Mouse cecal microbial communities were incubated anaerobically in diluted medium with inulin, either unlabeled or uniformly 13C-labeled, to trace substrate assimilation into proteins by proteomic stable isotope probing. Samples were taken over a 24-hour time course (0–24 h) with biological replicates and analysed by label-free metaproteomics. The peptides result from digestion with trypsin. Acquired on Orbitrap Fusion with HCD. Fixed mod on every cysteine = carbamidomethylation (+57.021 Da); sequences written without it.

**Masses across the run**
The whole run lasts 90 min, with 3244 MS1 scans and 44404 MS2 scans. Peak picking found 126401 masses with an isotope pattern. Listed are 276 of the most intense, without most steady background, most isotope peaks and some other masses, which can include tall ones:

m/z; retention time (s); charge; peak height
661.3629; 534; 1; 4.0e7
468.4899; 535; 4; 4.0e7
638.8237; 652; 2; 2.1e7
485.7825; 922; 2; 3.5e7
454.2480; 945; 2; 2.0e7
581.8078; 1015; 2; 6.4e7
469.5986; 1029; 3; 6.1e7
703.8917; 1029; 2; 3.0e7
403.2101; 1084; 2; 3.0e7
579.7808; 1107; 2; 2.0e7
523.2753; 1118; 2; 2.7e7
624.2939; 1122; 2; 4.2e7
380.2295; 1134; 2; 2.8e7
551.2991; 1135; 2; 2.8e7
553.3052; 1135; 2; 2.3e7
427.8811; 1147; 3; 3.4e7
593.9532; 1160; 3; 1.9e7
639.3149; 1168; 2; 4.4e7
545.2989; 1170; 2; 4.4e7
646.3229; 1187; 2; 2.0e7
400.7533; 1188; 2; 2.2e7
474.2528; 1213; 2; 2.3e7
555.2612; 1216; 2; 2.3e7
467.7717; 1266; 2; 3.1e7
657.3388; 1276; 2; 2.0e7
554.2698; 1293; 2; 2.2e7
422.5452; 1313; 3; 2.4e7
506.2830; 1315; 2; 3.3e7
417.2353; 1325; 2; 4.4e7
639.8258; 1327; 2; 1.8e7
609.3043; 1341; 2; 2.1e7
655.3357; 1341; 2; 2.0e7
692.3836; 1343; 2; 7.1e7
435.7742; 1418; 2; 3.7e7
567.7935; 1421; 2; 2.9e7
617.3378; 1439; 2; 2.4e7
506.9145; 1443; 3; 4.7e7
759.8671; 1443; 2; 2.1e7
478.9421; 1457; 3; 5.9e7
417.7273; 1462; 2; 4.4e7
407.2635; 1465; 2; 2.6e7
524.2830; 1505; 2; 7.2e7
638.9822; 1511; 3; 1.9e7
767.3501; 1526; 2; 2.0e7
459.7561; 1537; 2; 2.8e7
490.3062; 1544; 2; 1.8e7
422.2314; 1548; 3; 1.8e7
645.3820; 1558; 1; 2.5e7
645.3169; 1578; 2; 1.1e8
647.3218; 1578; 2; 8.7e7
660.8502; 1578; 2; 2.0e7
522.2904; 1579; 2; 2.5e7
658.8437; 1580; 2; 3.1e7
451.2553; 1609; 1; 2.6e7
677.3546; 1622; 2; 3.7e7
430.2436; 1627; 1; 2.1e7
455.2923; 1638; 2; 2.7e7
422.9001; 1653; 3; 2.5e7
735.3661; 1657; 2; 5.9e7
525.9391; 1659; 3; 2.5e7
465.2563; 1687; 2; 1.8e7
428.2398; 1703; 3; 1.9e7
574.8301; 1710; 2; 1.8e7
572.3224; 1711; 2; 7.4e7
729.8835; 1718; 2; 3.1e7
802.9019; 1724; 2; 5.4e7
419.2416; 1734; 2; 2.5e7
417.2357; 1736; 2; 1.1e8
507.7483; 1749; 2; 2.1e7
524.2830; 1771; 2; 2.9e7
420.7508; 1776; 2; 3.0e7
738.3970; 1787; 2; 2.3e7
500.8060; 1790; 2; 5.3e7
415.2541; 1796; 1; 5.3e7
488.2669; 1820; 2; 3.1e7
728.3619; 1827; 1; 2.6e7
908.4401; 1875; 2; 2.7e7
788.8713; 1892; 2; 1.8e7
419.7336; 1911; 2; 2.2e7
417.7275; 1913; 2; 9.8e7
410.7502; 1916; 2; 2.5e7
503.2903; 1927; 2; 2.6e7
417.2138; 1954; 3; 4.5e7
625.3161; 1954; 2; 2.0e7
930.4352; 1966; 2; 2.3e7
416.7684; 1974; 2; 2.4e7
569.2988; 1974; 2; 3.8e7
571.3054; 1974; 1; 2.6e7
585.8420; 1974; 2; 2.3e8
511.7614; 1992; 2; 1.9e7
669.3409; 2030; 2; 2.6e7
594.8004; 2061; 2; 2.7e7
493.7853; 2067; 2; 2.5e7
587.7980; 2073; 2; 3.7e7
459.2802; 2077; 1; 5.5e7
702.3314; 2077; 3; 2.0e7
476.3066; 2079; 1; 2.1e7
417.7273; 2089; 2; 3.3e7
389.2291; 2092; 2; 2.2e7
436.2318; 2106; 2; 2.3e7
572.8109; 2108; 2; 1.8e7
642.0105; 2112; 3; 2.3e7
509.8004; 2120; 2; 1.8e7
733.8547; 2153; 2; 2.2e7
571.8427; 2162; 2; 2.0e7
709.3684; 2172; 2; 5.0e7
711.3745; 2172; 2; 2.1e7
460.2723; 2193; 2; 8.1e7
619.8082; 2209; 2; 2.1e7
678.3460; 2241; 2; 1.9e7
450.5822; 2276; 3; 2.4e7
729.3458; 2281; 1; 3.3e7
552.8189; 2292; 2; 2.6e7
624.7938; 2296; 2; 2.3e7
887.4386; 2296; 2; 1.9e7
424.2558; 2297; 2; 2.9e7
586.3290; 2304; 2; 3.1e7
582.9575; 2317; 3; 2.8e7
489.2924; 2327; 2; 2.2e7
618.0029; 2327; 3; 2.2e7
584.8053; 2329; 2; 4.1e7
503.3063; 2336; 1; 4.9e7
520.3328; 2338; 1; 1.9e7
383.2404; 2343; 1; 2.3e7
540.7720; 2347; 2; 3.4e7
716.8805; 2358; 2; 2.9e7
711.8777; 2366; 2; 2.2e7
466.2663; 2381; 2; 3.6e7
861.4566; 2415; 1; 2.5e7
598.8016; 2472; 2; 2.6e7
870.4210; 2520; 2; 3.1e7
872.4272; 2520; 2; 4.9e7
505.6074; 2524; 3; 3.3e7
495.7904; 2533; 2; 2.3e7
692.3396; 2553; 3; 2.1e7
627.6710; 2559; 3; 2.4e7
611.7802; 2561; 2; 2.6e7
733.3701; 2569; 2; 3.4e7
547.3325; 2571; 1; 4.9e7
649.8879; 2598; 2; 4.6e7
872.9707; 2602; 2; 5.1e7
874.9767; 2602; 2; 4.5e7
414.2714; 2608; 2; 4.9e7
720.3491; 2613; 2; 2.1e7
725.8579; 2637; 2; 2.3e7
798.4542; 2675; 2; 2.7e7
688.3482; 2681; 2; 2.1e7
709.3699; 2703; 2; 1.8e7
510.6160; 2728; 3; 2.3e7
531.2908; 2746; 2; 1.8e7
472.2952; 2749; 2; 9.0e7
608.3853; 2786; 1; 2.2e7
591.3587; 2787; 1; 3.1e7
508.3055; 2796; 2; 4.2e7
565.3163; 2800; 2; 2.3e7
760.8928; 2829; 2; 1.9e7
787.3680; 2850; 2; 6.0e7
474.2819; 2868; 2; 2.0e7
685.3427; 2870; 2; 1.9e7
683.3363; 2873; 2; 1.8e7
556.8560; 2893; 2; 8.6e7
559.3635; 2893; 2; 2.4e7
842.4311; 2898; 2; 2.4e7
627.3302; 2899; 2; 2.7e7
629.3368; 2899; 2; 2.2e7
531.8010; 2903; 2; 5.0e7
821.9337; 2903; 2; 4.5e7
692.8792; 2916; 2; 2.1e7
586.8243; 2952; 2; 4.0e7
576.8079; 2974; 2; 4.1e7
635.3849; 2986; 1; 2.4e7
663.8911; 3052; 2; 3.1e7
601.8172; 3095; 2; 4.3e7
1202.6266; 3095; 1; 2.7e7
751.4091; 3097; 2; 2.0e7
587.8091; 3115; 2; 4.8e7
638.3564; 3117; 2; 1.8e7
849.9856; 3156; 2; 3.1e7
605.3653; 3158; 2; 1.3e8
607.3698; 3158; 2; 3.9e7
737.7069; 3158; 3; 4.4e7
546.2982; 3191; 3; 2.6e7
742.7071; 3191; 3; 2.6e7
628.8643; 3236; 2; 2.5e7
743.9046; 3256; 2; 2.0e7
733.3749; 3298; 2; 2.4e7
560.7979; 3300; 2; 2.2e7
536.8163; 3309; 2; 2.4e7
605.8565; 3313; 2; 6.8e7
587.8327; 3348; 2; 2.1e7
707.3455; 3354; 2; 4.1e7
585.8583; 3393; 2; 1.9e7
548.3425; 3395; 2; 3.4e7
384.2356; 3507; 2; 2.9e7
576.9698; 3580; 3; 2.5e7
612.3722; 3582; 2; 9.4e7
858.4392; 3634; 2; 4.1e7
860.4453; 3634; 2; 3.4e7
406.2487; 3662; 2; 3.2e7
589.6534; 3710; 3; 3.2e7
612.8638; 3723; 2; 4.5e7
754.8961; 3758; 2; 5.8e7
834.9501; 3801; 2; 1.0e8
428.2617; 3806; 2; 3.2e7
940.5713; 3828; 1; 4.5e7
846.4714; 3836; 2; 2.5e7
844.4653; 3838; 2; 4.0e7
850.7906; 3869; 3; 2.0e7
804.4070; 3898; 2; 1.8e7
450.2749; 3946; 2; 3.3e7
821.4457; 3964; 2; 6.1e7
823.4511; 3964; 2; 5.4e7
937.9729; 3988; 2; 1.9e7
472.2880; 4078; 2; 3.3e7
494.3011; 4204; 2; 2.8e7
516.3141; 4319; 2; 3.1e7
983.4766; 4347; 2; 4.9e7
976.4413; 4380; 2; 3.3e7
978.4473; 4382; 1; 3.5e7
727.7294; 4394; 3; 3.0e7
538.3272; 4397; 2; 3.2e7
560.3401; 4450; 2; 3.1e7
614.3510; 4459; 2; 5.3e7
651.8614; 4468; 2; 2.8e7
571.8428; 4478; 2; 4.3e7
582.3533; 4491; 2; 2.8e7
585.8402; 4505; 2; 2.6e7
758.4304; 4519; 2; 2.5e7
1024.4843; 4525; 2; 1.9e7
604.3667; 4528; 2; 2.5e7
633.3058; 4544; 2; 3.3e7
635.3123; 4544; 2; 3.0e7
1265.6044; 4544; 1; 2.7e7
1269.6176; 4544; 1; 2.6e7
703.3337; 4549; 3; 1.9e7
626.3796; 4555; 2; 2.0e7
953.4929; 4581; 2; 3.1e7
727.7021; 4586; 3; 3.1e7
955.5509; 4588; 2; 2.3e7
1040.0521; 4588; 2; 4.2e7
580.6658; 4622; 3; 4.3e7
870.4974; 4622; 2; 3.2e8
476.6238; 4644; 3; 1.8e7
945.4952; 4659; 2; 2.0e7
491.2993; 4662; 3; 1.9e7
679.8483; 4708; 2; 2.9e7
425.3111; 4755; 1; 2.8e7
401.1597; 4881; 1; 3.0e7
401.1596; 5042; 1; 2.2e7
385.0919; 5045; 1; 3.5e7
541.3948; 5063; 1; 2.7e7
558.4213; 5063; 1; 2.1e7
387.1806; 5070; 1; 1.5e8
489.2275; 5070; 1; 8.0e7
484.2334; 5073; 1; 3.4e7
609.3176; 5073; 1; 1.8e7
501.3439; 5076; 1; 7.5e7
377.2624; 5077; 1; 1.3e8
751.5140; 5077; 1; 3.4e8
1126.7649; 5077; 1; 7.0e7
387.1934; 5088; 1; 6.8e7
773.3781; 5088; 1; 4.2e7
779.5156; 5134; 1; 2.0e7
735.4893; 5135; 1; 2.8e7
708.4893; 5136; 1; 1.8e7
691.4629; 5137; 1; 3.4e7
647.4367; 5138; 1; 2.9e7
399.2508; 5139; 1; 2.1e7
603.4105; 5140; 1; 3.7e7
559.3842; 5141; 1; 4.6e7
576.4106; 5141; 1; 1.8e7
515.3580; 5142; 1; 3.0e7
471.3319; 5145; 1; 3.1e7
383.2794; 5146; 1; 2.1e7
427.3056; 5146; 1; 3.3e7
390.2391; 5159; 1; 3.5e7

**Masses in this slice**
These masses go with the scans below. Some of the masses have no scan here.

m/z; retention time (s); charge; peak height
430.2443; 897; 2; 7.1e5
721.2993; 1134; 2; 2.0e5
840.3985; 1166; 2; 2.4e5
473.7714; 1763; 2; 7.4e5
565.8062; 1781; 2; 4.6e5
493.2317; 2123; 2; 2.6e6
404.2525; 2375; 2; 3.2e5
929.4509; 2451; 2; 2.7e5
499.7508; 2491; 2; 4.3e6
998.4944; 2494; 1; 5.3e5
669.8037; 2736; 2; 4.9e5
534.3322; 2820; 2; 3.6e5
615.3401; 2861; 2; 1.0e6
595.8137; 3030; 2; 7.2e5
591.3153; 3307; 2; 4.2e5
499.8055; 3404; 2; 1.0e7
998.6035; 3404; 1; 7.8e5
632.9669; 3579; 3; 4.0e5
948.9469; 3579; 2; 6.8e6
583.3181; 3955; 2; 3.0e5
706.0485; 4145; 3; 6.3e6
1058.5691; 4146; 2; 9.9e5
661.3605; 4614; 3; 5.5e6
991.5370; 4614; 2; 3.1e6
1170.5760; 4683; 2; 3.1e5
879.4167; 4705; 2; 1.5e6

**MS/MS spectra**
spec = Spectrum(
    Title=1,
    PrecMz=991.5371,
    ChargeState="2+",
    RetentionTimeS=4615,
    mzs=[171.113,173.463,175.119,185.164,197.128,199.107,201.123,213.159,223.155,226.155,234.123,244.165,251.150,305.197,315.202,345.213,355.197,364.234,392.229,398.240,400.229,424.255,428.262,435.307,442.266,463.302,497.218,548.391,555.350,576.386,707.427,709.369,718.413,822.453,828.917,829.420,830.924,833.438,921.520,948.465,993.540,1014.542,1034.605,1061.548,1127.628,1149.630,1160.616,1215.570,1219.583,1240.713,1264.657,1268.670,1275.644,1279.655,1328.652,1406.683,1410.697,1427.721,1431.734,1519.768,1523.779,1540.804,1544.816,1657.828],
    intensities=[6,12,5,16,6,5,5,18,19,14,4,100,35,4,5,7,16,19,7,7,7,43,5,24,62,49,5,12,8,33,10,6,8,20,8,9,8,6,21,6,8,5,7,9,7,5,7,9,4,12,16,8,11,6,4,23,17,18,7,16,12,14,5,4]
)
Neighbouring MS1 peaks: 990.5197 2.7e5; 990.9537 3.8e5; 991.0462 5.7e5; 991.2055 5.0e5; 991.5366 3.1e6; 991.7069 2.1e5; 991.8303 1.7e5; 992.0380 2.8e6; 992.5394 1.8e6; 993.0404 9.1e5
Peptide: VILHLMDVIDDYIPTPK
Certainty: high, 99%
Annotated peaks:
244.165 → y2
442.266 → y4
463.302 → b4
424.255 → y4-H2O
251.150 → int. LH
576.386 → b5
435.307 → a4
1406.683 → y12
921.520 → b8
822.453 → b7
364.234 → int. ILH
223.155 → int. LH-CO
213.159 → b2
1427.721 → b12
185.164 → a2
1519.768 → y13
1264.657 → b11
226.155 → y2-H2O
1540.804 → b13
548.391 → a5
1275.644 → y11
707.427 → b6
1061.548 → y9
829.420 → y14(2+) 13C
555.350 → y5
718.413 → y6
828.917 → y14(2+)
1160.616 → y10
345.213 → y3
1034.605 → b9
948.465 → y8
833.438 → y7
1149.630 → b10
199.107 → int. PT
497.218 → int. HLMD
Another precursor seems to contribute: VADNDLIILDQLTLEAPK [z=2] - b2 171.113, y3 315.202, y9 1014.542, y10 1127.628, y11 1240.713

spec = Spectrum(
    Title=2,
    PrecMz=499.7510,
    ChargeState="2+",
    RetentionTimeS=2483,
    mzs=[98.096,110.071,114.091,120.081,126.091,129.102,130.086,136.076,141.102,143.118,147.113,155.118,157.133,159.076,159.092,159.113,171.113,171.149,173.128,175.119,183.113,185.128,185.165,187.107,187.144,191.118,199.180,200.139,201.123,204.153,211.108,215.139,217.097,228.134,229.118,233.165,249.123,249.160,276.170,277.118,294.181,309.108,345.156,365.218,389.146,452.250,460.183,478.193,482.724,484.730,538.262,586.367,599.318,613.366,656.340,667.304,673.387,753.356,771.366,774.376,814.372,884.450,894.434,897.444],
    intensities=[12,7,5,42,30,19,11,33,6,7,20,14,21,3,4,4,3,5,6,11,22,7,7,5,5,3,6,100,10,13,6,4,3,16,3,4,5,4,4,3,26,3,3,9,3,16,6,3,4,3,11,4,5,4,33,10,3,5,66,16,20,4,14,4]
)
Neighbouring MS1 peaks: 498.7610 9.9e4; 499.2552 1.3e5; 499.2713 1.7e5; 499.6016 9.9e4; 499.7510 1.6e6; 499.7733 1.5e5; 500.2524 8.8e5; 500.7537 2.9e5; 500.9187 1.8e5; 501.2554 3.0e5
Peptide: NLDGFSAFK
Certainty: high, 99%
Annotated peaks:
200.139 → a2
771.366 → y7
120.081 → imm F
656.340 → y6
294.181 → y2
147.113 → y1
129.102 → y1-H2O
452.250 → y4
228.134 → b2
130.086 → y1-NH3
201.123 → int. LD-CO
365.218 → y3
211.108 → b2-NH3
753.356 → y7-H2O
599.318 → y5
884.450 → y8
276.170 → y2-H2O
229.118 → int. LD
159.076 → int. SA

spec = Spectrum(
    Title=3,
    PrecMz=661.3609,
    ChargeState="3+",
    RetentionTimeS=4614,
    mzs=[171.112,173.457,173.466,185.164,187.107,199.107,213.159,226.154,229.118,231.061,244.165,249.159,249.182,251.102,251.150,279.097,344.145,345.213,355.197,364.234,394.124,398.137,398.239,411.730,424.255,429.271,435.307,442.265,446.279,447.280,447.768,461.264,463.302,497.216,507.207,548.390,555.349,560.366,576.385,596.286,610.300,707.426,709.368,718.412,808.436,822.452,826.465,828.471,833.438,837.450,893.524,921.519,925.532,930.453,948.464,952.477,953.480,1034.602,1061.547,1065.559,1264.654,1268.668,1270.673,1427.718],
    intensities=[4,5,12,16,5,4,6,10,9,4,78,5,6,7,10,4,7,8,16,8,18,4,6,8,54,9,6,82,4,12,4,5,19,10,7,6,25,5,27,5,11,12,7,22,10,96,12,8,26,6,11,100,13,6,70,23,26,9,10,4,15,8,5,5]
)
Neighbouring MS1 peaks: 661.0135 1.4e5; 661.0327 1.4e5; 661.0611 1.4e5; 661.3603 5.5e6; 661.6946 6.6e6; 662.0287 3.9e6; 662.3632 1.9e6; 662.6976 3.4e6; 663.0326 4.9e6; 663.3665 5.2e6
The same neutral mass as scan 1, in a different charge state and at about the same time. Shared peaks include scan 1's y2, y3, y4, y5, y6, y7, y8 and y9.
Peptide: VILHLMDVIDDYIPTPK
Certainty: high, 99%
Annotated peaks:
921.519 → b8
822.452 → b7
442.265 → y4
244.165 → y2
948.464 → y8
424.255 → y4-H2O
576.385 → b5
833.438 → y7
555.349 → y5
718.412 → y6
463.302 → b4
394.124 → int. DDY
185.164 → a2
1264.654 → b11
707.426 → b6
893.524 → a8
497.216 → int. HLMD
1061.547 → y9
226.154 → y2-H2O
251.150 → int. LH
229.118 → int. ID
1034.602 → b9
364.234 → int. ILH
345.213 → y3
411.730 → b7(2+)
344.145 → int. IDD
251.102 → int. DY-CO
507.207 → int. IDDY
213.159 → b2
930.453 → y8-H2O
435.307 → a4
548.390 → a5
1427.718 → b12
461.264 → b8(2+)
171.112 → int. PT-CO
279.097 → int. DY
231.061 → int. DD
199.107 → int. PT

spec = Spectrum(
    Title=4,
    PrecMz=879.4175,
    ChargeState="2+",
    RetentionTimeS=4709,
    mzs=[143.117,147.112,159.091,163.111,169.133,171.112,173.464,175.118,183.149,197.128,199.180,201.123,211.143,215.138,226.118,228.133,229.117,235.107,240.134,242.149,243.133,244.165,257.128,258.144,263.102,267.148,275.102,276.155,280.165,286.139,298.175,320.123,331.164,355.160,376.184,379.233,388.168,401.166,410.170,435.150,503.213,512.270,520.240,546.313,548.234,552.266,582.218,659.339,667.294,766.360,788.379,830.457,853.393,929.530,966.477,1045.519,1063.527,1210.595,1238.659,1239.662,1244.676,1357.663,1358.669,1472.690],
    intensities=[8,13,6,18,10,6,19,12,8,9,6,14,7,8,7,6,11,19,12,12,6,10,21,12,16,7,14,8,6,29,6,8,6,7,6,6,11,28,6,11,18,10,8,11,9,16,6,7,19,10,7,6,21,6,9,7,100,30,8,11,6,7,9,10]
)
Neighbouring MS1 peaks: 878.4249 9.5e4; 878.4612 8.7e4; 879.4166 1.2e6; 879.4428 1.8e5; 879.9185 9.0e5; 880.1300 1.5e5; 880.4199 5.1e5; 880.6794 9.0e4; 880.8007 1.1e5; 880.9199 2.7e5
Peptide: DGIDFFPLSVDFEEK
Certainty: high, 99%
Annotated peaks:
1063.527 → y9
1210.595 → y10
286.139 → b3
401.166 → b4
853.393 → y7
235.107 → int. DF-CO
667.294 → y5
263.102 → int. DF
552.266 → y4
201.123 → int. LS
147.112 → y1
258.144 → a3
229.117 → int. ID
388.168 → y3-NH3
512.270 → int. PLSVD
766.360 → y6
1472.690 → y12
1358.669 → y11 13C
548.234 → b5
966.477 → y8
520.240 → a5
276.155 → y2
143.117 → int. GI-CO
183.149 → int. PL-CO
211.143 → int. PL
1045.519 → y9-H2O
1357.663 → y11
659.339 → int. PLSVDF
280.165 → int. PLS-H2O
298.175 → int. PLS
410.170 → int. DFF
171.112 → int. GI
376.184 → int. IDF

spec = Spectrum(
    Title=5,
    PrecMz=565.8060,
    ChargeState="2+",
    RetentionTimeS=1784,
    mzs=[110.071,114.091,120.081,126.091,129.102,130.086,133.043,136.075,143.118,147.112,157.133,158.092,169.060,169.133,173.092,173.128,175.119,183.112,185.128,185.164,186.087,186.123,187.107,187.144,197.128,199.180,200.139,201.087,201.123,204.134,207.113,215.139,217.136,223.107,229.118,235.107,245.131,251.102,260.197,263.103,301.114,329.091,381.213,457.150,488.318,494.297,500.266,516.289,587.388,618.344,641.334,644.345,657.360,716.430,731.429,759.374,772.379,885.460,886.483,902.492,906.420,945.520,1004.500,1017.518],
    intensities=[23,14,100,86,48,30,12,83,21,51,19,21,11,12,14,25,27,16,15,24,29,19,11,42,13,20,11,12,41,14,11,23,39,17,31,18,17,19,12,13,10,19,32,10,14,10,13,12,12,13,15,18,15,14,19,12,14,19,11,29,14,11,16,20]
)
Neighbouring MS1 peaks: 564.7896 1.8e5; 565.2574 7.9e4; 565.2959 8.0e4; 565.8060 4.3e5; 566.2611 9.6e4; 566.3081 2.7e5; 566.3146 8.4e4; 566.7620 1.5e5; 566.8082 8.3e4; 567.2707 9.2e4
Peptide: NADVIISDVGK
Certainty: high, 99%
Annotated peaks:
147.112 → y1
129.102 → y1-H2O
130.086 → y1-NH3
186.087 → b2
158.092 → a2
731.429 → y7
186.123 → y2-H2O
204.134 → y2
618.344 → y6
500.266 → y10-NH3(2+)
169.060 → b2-NH3
945.520 → y9
187.107 → y2-NH3
301.114 → b3

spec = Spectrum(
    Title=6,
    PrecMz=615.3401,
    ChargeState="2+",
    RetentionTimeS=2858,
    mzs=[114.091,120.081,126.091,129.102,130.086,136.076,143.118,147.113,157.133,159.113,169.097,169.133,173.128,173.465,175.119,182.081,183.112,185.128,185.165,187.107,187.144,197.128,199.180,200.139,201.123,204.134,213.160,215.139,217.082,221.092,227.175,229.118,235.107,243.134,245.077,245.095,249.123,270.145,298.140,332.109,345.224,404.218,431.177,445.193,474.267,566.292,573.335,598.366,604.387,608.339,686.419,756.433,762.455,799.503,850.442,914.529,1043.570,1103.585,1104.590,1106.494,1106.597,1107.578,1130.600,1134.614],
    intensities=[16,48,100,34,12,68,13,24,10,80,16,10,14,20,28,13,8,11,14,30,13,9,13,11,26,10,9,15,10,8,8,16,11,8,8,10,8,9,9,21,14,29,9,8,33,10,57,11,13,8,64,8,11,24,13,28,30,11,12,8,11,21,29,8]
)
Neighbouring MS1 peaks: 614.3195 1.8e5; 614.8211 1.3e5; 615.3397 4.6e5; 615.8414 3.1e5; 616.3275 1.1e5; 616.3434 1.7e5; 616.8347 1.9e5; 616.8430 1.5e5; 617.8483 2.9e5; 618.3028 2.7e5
Peptide: VSEDLLVEAVR
Certainty: high, 99%
Annotated peaks:
159.113 → a2
686.419 → y6
573.335 → y5
474.267 → y4
1043.570 → y9
187.107 → b2
1130.600 → y10
175.119 → y1
914.529 → y8
799.503 → y7
332.109 → int. SED
169.097 → b2-H2O
345.224 → y3
431.177 → b4
298.140 → b3-H2O
445.193 → int. SEDL

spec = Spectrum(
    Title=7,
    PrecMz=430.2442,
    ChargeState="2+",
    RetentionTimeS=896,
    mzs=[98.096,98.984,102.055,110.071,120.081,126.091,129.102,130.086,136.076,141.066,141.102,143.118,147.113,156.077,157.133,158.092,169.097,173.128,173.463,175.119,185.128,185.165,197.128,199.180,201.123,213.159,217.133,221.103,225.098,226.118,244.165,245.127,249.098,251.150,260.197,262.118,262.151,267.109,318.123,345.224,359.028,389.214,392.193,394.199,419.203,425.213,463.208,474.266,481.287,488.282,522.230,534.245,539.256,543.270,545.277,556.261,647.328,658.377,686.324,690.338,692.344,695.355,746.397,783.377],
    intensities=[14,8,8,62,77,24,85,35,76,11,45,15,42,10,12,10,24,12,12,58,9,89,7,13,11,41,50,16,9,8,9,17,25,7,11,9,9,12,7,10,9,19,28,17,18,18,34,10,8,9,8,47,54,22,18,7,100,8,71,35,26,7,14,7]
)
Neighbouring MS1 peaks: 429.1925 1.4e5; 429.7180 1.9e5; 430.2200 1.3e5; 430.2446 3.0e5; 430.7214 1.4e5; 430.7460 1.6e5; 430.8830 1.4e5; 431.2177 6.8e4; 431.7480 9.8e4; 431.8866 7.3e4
Peptide: IVLAGACR
Certainty: high, 99%
Annotated peaks:
647.328 → y6
185.165 → a2
175.119 → y1
534.245 → y5
213.159 → b2
463.208 → y4
746.397 → y7
158.092 → y1-NH3
318.123 → y2-NH3

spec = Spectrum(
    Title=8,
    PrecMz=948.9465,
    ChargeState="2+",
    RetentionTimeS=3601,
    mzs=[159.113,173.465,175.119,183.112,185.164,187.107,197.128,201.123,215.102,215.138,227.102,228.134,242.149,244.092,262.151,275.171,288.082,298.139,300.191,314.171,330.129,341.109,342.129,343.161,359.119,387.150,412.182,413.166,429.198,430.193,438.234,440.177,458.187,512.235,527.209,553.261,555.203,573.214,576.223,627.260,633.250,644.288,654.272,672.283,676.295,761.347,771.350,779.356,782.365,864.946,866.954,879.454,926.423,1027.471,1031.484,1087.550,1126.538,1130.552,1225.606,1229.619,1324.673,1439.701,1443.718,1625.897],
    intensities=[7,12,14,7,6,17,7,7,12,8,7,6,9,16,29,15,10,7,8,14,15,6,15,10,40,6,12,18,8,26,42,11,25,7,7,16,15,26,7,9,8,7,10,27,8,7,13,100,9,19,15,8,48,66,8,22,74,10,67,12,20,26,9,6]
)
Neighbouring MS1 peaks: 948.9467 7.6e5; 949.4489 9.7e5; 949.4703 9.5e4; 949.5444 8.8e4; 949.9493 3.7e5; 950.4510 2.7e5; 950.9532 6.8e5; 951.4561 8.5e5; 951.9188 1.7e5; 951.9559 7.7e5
Peptide: AGDDVDVVVTFPEDYGAK
Certainty: high, 99%
Annotated peaks:
779.356 → y7
1126.538 → y10
1225.606 → y11
1027.471 → y9
926.423 → y8
438.234 → y4
359.119 → b4
672.283 → b7
430.193 → a5
573.214 → b6
1439.701 → y13
458.187 → b5
1324.673 → y12
187.107 → int. DV-CO
553.261 → y5
244.092 → b3
330.129 → int. DDV
275.171 → y3
342.129 → int. PED
555.203 → b6-H2O
314.171 → int. VDV
771.350 → b8
215.102 → int. DV
440.177 → b5-H2O
654.272 → b7-H2O
288.082 → int. GDD
429.198 → int. DVDV
633.250 → int. PEDYGA
300.191 → int. VVT
644.288 → a7
201.123 → y2-NH3
227.102 → int. PE
761.347 → y7-H2O
341.109 → b4-H2O
387.150 → int. GDDV

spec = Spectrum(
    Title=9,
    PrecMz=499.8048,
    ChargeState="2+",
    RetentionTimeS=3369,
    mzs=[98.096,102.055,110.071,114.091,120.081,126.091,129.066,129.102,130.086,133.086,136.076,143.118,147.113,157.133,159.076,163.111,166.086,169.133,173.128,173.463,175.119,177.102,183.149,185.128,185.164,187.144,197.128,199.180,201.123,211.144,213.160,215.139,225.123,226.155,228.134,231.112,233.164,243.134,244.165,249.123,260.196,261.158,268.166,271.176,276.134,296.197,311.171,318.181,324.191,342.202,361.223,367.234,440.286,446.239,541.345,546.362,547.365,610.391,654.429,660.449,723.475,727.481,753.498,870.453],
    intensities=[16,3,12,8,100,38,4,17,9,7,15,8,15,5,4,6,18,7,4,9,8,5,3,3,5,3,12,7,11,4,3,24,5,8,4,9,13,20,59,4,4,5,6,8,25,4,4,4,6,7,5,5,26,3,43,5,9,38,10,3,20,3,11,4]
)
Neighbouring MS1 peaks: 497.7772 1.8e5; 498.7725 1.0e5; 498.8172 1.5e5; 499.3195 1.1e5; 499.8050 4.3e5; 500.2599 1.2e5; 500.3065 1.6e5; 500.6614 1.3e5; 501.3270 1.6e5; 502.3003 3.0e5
Peptide: AGFLGIPVPK
Certainty: high, 99%
Annotated peaks:
120.081 → imm F
244.165 → y2
610.391 → y6
440.286 → y4
276.134 → b3
723.475 → y7
129.102 → y1-H2O
147.113 → y1
130.086 → y1-NH3
226.155 → y2-H2O
268.166 → int. GIP
367.234 → int. GIPV
129.066 → b2
318.181 → int. GFL
446.239 → b5
Another precursor seems to contribute: ELVLPLVGR [z=2] - y1 175.119, b2 243.134, b3 342.202, y5 541.345, y6 654.429, y7 753.498

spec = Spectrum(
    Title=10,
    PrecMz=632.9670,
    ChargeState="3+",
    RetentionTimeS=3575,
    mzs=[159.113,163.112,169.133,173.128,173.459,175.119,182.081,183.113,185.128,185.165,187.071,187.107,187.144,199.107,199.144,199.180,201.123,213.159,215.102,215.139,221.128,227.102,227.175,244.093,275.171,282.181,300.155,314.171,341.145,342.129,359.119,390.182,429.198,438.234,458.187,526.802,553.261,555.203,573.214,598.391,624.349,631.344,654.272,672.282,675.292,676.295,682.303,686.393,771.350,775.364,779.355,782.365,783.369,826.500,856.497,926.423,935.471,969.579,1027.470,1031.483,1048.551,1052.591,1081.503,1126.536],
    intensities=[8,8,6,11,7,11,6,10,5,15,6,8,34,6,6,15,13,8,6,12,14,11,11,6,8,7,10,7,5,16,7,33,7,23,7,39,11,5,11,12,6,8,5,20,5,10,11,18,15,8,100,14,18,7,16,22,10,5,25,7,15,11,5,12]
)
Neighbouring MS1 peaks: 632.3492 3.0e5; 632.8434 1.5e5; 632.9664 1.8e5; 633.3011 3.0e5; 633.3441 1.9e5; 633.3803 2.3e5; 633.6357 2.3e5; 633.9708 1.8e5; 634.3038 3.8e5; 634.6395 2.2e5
The same neutral mass as scan 8, in a different charge state and at about the same time. The peaks in common include that scan's b8, y3, y4, y5, y7, y8, y9 and y10.
Peptide: AGDDVDVVVTFPEDYGAK
Certainty: high, 99%
Annotated peaks:
779.355 → y7
390.182 → y7(2+)
1027.470 → y9
438.234 → y4
926.423 → y8
672.282 → b7
342.129 → int. PED
771.350 → b8
201.123 → y2-NH3
1126.536 → y10
553.261 → y5
573.214 → b6
227.102 → int. PE
682.303 → y6
187.107 → int. DV-CO
275.171 → y3
314.171 → int. VDV
458.187 → b5
359.119 → b4
429.198 → int. DVDV
244.093 → b3
199.107 → int. PE-CO
215.102 → int. DV
199.144 → int. VV
654.272 → b7-H2O
555.203 → b6-H2O

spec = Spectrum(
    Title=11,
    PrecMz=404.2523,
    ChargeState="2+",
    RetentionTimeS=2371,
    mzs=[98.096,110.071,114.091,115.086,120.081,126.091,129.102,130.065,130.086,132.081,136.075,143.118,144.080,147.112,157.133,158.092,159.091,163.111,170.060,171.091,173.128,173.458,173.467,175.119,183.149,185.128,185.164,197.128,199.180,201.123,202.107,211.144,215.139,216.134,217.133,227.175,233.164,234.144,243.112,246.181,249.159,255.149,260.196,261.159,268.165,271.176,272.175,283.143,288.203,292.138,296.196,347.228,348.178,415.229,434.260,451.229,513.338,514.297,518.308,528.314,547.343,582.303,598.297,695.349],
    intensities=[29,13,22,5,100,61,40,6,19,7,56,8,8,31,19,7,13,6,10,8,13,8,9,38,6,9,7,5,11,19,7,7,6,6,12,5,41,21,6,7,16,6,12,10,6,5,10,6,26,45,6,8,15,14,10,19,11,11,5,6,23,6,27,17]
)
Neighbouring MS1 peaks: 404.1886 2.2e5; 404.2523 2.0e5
Peptide: LFLSLSK
Certainty: low, 60%
Annotated peaks:
120.081 → imm F
233.164 → a2
129.102 → y1-H2O
147.112 → y1
547.343 → y5
234.144 → y2
130.086 → y1-NH3
261.159 → b2
434.260 → y4
347.228 → y3
216.134 → y2-H2O

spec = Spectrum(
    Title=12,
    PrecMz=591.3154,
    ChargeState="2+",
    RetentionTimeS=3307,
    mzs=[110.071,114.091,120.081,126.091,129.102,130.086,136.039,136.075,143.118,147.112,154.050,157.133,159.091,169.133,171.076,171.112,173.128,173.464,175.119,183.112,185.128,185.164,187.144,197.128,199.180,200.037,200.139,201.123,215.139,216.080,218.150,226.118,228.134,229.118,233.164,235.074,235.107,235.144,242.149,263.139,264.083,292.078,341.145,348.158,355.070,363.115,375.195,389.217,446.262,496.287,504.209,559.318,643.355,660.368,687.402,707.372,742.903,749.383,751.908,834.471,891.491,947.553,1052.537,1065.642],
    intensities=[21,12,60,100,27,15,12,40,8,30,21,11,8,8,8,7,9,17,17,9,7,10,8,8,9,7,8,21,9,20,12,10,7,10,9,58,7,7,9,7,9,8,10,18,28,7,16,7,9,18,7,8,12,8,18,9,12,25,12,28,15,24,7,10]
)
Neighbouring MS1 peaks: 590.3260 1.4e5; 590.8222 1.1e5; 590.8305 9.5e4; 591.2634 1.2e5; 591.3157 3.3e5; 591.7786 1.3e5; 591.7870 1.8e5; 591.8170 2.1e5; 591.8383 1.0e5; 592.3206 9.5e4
Peptide: SM[Oxidation]IFGAILDAK
Certainty: high, 99%
Annotated peaks:
120.081 → imm F
235.074 → b2
147.112 → y1
834.471 → y8
129.102 → y1-H2O
947.553 → y9
201.123 → y2-NH3
348.158 → b3
687.402 → y7
130.086 → y1-NH3
218.150 → y2
242.149 → int. GAI
446.262 → y4
171.076 → b2-CH4SO
559.318 → p-CH4SO(2+)
200.139 → y2-H2O
389.217 → int. IFGA

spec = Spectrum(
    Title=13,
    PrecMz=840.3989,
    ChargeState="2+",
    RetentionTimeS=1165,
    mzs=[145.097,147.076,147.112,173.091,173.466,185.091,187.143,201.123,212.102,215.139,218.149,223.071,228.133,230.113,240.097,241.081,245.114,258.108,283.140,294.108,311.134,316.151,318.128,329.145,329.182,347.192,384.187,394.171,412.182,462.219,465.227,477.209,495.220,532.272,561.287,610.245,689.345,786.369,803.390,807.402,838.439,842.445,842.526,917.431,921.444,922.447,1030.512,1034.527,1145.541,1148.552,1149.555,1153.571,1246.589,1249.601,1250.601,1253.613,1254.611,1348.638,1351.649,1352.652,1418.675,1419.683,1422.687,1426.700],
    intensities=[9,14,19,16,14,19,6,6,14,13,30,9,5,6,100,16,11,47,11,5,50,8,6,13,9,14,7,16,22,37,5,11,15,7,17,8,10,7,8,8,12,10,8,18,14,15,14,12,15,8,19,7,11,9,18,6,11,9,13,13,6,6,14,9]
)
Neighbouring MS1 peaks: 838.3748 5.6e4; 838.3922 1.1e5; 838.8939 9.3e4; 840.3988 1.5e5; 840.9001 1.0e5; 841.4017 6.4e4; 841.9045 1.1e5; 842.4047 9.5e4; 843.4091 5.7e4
Peptide: EQATTDLNNEVDEAK via the M+3 peak
Certainty: fairly high, 90%
Annotated peaks:
240.097 → b2-H2O
311.134 → b3-H2O
258.108 → b2
462.219 → y4
218.149 → y2
412.182 → b4-H2O
147.112 → y1
561.287 → y5
241.081 → b2-NH3
173.091 → int. AT
347.192 → y3
329.145 → b3
329.182 → y3-H2O
145.097 → int. AT-CO
230.113 → a2
318.128 → int. TTD
201.123 → y2-NH3
228.133 → int. LN

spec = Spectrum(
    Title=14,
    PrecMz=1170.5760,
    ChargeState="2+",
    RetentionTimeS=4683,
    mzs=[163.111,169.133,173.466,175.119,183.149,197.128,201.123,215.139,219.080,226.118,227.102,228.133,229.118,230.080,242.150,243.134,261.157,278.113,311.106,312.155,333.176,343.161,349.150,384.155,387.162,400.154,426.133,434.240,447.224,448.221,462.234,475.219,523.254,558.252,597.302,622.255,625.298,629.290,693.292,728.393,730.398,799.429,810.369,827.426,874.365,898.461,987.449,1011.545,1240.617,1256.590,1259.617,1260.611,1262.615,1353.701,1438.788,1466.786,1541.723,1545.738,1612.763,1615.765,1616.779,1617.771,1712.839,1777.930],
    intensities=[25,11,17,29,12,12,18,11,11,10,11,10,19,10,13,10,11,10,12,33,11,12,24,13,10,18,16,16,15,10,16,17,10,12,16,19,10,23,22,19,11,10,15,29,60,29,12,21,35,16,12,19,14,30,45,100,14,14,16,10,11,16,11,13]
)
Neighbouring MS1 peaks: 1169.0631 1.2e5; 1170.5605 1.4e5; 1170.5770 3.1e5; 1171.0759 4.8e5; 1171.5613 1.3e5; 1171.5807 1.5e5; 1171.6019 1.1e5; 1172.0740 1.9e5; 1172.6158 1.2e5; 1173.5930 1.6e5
Peptide: RDDIEVVAINDLLPVDYM[Oxidation]AY
Certainty: high, 99%
Annotated peaks:
1466.786 → b13
874.365 → y7
1438.788 → a13
1240.617 → b11
312.155 → int. PVD
1353.701 → b12
827.426 → b7
898.461 → b8
629.290 → b5
693.292 → int. PVDYM[Oxidation]A
1011.545 → b9
622.255 → int. PVDYM[Oxidation]
400.154 → y3
475.219 → int. PVDY
426.133 → int. DYM[Oxidation]
810.369 → y7-CH4SO
1777.930 → b16
987.449 → y8
343.161 → int. IND
799.429 → a7
387.162 → b3

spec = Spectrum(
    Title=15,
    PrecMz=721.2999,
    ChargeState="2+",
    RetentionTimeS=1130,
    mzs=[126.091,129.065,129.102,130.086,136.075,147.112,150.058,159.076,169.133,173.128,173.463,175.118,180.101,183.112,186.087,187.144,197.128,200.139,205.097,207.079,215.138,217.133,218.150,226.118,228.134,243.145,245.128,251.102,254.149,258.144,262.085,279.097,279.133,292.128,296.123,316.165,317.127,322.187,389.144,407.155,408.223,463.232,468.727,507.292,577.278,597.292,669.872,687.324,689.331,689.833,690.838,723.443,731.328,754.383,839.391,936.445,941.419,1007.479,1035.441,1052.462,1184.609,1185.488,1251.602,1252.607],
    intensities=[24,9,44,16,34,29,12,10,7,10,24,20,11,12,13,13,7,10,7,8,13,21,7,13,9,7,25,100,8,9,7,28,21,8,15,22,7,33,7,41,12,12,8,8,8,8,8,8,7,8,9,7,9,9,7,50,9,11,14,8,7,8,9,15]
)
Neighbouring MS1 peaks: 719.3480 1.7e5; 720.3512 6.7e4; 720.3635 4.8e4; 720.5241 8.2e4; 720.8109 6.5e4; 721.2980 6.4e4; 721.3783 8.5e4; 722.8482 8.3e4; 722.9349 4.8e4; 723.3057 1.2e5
Peptide: DYQVEDDNKQGM
Certainty: high, 99%
Annotated peaks:
251.102 → a2
407.155 → b3
136.075 → imm Y
279.097 → b2
1035.441 → y9
150.058 → y1
463.232 → y4
207.079 → y2
577.278 → y5
317.127 → y3-H2O
389.144 → b3-H2O

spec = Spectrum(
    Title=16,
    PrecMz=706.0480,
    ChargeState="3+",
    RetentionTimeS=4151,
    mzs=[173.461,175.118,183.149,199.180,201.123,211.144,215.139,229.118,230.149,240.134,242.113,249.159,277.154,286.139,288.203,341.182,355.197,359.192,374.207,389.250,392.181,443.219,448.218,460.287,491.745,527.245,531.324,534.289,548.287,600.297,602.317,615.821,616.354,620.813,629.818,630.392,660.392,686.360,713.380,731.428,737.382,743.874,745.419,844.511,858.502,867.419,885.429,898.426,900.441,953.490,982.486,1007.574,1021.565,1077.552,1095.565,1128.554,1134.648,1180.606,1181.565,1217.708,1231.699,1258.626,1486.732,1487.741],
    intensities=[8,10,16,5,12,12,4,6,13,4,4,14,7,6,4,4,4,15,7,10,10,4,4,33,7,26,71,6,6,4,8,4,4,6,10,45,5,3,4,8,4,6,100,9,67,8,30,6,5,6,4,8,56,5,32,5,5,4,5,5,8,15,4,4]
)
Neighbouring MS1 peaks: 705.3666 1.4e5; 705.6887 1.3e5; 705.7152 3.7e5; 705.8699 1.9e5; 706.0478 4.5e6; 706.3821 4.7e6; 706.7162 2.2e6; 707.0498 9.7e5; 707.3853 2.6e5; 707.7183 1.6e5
Peptide: TKEPGSLGDPLYLDVAATLR
Certainty: high, 99%
Annotated peaks:
745.419 → y7
531.324 → y5
858.502 → y8
1021.565 → y9
630.392 → y6
460.287 → y4
1095.565 → b11
885.429 → b9
527.245 → int. PGSLGD
183.149 → int. PL-CO
359.192 → b3
1258.626 → b12
249.159 → int. LY-CO
230.149 → b2
201.123 → int. SL
211.144 → int. PL
175.118 → y1
389.250 → y3
629.818 → b12(2+)
392.181 → int. YLD
1231.699 → y11
867.419 → b9-H2O
602.317 → int. PLYLD
277.154 → int. LY
374.207 → int. PLY
491.745 → b10(2+)
229.118 → int. LD
286.139 → int. LGD
548.287 → b11(2+)
620.813 → b12-H2O(2+)
743.874 → b14(2+)
1134.648 → y10
1077.552 → b11-H2O
600.297 → b6
713.380 → b7
355.197 → int. KEP
982.486 → b10
1487.741 → b14 13C
616.354 → y11(2+)
242.113 → int. PGS
215.139 → int. TL
443.219 → b9(2+)
341.182 → b3-H2O
288.203 → y2
1486.732 → b14
686.360 → b13(2+)

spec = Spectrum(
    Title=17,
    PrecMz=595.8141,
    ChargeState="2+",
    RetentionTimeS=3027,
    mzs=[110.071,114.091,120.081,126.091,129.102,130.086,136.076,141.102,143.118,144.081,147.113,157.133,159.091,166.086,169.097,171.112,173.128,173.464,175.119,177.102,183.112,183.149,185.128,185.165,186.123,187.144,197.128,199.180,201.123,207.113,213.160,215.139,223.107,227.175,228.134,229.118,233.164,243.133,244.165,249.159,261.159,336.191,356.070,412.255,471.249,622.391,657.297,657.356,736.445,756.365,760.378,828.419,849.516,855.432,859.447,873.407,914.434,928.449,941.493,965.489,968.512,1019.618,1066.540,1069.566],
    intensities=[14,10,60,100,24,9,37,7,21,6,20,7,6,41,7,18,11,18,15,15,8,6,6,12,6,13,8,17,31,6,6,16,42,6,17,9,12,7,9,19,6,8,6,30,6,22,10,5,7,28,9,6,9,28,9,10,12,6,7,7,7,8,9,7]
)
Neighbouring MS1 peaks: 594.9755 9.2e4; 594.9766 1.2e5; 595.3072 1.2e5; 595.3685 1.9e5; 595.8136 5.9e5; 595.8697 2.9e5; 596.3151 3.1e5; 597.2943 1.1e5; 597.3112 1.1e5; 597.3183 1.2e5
Peptide: IYHDQVVIGF
Certainty: high, 99%
Annotated peaks:
120.081 → imm F
223.107 → y2
166.086 → y1
136.076 → imm Y
756.365 → b6
855.432 → b7
249.159 → a2
110.071 → imm H
657.297 → b5
760.378 → y7-NH3
336.191 → y3
968.512 → b8

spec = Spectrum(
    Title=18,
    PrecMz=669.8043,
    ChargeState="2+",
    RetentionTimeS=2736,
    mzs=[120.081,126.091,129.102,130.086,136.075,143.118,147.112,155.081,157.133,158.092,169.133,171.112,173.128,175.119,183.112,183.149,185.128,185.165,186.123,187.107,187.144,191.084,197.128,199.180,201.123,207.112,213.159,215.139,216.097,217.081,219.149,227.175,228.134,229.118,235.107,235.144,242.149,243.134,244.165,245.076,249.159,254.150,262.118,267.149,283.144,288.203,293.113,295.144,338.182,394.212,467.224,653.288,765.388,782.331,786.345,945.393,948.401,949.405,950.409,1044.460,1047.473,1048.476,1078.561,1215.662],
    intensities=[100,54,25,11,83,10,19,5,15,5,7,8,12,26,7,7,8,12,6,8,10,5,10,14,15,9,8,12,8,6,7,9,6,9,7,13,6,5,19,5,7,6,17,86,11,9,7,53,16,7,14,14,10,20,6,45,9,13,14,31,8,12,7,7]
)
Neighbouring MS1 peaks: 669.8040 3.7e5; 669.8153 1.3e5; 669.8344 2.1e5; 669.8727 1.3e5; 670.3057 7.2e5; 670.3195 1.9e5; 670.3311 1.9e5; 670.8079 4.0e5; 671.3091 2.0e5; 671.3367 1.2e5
Peptide: FFVYEADEYR
Certainty: high, 99%
Annotated peaks:
120.081 → imm F
267.149 → a2
136.075 → imm Y
295.144 → b2
945.393 → y7
1044.460 → y8
175.119 → y1
782.331 → y6
338.182 → y2
467.224 → y3
653.288 → y5
394.212 → b3
293.113 → int. YE
217.081 → int. DE-CO
158.092 → y1-NH3
245.076 → int. DE

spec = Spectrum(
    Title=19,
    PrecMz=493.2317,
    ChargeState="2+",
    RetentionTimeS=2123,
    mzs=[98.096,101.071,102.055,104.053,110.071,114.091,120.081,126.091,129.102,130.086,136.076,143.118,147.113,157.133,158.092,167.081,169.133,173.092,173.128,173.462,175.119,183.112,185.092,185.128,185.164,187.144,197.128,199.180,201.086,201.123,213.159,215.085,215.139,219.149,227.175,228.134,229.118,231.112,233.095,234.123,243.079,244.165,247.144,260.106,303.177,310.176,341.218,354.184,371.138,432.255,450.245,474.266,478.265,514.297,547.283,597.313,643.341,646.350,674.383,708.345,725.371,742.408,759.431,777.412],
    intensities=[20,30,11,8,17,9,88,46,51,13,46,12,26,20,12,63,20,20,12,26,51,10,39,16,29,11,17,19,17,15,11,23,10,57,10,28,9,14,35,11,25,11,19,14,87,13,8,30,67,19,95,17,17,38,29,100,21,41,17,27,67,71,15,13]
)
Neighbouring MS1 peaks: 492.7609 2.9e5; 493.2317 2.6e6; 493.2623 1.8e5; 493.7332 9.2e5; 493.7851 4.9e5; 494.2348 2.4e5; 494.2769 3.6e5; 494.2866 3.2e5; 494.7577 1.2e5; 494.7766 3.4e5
Peptide: EMQFFGAR
Certainty: high, 99%
Annotated peaks:
597.313 → y5
450.245 → y4
120.081 → imm F
303.177 → y3
725.371 → y6
371.138 → b3-H2O
175.119 → y1
233.095 → a2
101.071 → imm Q
708.345 → y6-NH3
243.079 → b2-H2O
158.092 → y1-NH3
102.055 → a1
104.053 → imm M

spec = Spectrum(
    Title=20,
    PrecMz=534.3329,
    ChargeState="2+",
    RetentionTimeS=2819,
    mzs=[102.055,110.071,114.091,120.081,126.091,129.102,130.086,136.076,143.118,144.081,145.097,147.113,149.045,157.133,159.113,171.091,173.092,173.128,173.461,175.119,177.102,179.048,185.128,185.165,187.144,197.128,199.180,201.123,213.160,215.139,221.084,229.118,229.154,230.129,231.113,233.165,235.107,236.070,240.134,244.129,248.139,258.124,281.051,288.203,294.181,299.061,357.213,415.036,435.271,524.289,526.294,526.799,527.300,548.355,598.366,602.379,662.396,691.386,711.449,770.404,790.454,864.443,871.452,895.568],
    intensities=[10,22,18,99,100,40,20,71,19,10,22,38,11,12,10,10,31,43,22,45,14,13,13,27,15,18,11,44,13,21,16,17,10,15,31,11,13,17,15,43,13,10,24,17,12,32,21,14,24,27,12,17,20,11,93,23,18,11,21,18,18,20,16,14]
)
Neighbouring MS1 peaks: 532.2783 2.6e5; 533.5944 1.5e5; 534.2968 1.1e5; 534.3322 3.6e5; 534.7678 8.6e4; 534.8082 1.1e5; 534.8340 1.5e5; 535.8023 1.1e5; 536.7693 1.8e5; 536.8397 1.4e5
Peptide: TAALLPVLNR
Certainty: fairly high, 95%
Annotated peaks:
598.366 → y5
175.119 → y1
244.129 → b3
173.092 → b2
145.097 → a2
357.213 → b4
711.449 → y6
895.568 → y8

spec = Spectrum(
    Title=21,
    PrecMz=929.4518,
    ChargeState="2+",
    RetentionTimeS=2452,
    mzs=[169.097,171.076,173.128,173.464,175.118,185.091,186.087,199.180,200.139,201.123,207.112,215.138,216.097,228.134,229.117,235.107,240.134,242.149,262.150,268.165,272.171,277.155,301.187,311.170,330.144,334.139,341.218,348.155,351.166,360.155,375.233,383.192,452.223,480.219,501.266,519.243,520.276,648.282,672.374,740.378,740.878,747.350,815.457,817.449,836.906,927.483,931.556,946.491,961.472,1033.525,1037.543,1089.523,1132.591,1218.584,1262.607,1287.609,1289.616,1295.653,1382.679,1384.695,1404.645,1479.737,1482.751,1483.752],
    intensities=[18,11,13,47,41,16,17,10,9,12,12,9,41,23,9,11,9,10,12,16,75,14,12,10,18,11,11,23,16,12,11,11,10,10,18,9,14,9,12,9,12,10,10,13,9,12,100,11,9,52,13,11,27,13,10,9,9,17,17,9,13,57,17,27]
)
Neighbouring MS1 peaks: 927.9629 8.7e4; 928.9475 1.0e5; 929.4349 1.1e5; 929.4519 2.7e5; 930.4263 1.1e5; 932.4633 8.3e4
Peptide: SGAYPSYVSENQSIISR
Certainty: high, 99%
Annotated peaks:
1479.737 → y13
1033.525 → y9
216.097 → b3
175.118 → y1
1132.591 → y10
348.155 → int. YPS
330.144 → int. YPS-H2O
1382.679 → y12
1295.653 → y11
817.449 → y7
740.878 → y13(2+) 13C
262.150 → y2
946.491 → y8
375.233 → y3
740.378 → y13(2+)

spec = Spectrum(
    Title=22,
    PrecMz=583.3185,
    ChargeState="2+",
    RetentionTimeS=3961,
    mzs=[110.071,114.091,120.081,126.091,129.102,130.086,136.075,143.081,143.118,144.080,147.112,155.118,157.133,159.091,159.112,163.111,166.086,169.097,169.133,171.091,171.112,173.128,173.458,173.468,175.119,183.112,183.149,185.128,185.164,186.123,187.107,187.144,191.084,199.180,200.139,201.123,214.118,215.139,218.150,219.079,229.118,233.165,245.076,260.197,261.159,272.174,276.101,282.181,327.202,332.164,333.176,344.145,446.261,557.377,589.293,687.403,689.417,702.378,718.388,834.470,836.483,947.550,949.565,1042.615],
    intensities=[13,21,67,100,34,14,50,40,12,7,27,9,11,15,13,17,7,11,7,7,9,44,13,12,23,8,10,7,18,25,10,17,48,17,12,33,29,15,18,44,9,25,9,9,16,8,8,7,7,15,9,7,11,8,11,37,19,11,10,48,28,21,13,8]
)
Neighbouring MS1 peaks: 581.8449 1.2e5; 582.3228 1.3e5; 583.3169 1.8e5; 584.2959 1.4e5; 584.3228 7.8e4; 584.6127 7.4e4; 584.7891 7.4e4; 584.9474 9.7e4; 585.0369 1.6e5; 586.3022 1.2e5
Relative to scan 12, the neutral mass is about 15.99 Da lighter. Shared peaks include scan 12's y1, y2, y4, y7, y8 and y9. Shifted by that mass: that scan's b2 to 219.079, b3 to 332.164.
Peptide: SMIFGAILDAK
Certainty: high, 99%
Annotated peaks:
120.081 → imm F
191.084 → a2
834.470 → y8
219.079 → b2
687.403 → y7
129.102 → y1-H2O
201.123 → y2-NH3
147.112 → y1
947.550 → y9
218.150 → y2
332.164 → b3
130.086 → y1-NH3
200.139 → y2-H2O
446.261 → y4
333.176 → y3

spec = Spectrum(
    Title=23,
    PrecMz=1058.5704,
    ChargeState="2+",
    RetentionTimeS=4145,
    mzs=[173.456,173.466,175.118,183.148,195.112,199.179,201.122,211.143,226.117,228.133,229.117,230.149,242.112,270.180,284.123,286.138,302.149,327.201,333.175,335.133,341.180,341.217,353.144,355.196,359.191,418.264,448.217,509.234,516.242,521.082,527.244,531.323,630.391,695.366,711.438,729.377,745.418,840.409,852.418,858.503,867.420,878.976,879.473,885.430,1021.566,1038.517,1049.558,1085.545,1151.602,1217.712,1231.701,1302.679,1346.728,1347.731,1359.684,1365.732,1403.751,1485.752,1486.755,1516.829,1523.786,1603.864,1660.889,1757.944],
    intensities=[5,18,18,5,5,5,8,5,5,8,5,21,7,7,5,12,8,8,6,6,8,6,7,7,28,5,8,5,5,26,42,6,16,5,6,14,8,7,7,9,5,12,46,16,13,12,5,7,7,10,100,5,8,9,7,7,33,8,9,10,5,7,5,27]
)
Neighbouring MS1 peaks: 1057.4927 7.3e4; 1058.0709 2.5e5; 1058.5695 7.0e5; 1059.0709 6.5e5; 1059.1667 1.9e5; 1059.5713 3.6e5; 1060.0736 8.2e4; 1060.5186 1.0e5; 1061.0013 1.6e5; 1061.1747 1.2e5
Same neutral mass as scan 16, in a different charge state and at about the same time. Recurring here: that scan's b9, y1, y5, y6, y7, y8, y9 and y11.
Peptide: TKEPGSLGDPLYLDVAATLR
Certainty: high, 99%
Annotated peaks:
1231.701 → y11
879.473 → y17(2+)
527.244 → int. PGSLGD
1403.751 → y13
359.191 → b3
1757.944 → y17
230.149 → b2
175.118 → y1
885.430 → b9
630.391 → y6
1021.566 → y9
286.138 → int. LGD
1516.829 → y14
858.503 → y8
1347.731 → y12 13C
201.122 → int. SL
745.418 → y7
341.180 → b3-H2O
1346.728 → y12
242.112 → int. PGS
355.196 → int. KEP
1603.864 → y15
531.323 → y5
229.117 → int. LD
1049.558 → p-H2O(2+)
1660.889 → y16
695.366 → b7-H2O
183.148 → int. PL-CO
284.123 → int. EPG
867.420 → b9-H2O
211.143 → int. PL

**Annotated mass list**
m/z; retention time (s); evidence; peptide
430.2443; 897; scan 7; IVLAGACR
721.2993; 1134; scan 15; DYQVEDDNKQGM
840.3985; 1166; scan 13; EQATTDLNNEVDEAK via the M+3 peak
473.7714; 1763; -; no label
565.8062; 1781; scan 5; NADVIISDVGK
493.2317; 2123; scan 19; EMQFFGAR
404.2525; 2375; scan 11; LFLSLSK (uncertain)
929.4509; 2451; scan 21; SGAYPSYVSENQSIISR
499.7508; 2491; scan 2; NLDGFSAFK
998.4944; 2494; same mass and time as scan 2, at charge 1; NLDGFSAFK
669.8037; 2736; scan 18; FFVYEADEYR
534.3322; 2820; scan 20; TAALLPVLNR
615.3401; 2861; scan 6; VSEDLLVEAVR
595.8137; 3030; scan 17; IYHDQVVIGF
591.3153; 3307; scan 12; SM[Oxidation]IFGAILDAK
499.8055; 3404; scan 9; AGFLGIPVPK
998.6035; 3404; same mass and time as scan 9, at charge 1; AGFLGIPVPK
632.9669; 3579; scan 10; AGDDVDVVVTFPEDYGAK
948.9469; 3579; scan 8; AGDDVDVVVTFPEDYGAK
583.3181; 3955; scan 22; SMIFGAILDAK
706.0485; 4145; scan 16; TKEPGSLGDPLYLDVAATLR
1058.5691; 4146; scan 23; TKEPGSLGDPLYLDVAATLR
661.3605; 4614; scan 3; VILHLMDVIDDYIPTPK
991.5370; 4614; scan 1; VILHLMDVIDDYIPTPK
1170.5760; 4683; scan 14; RDDIEVVAINDLLPVDYM[Oxidation]AY
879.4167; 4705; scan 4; DGIDFFPLSVDFEEK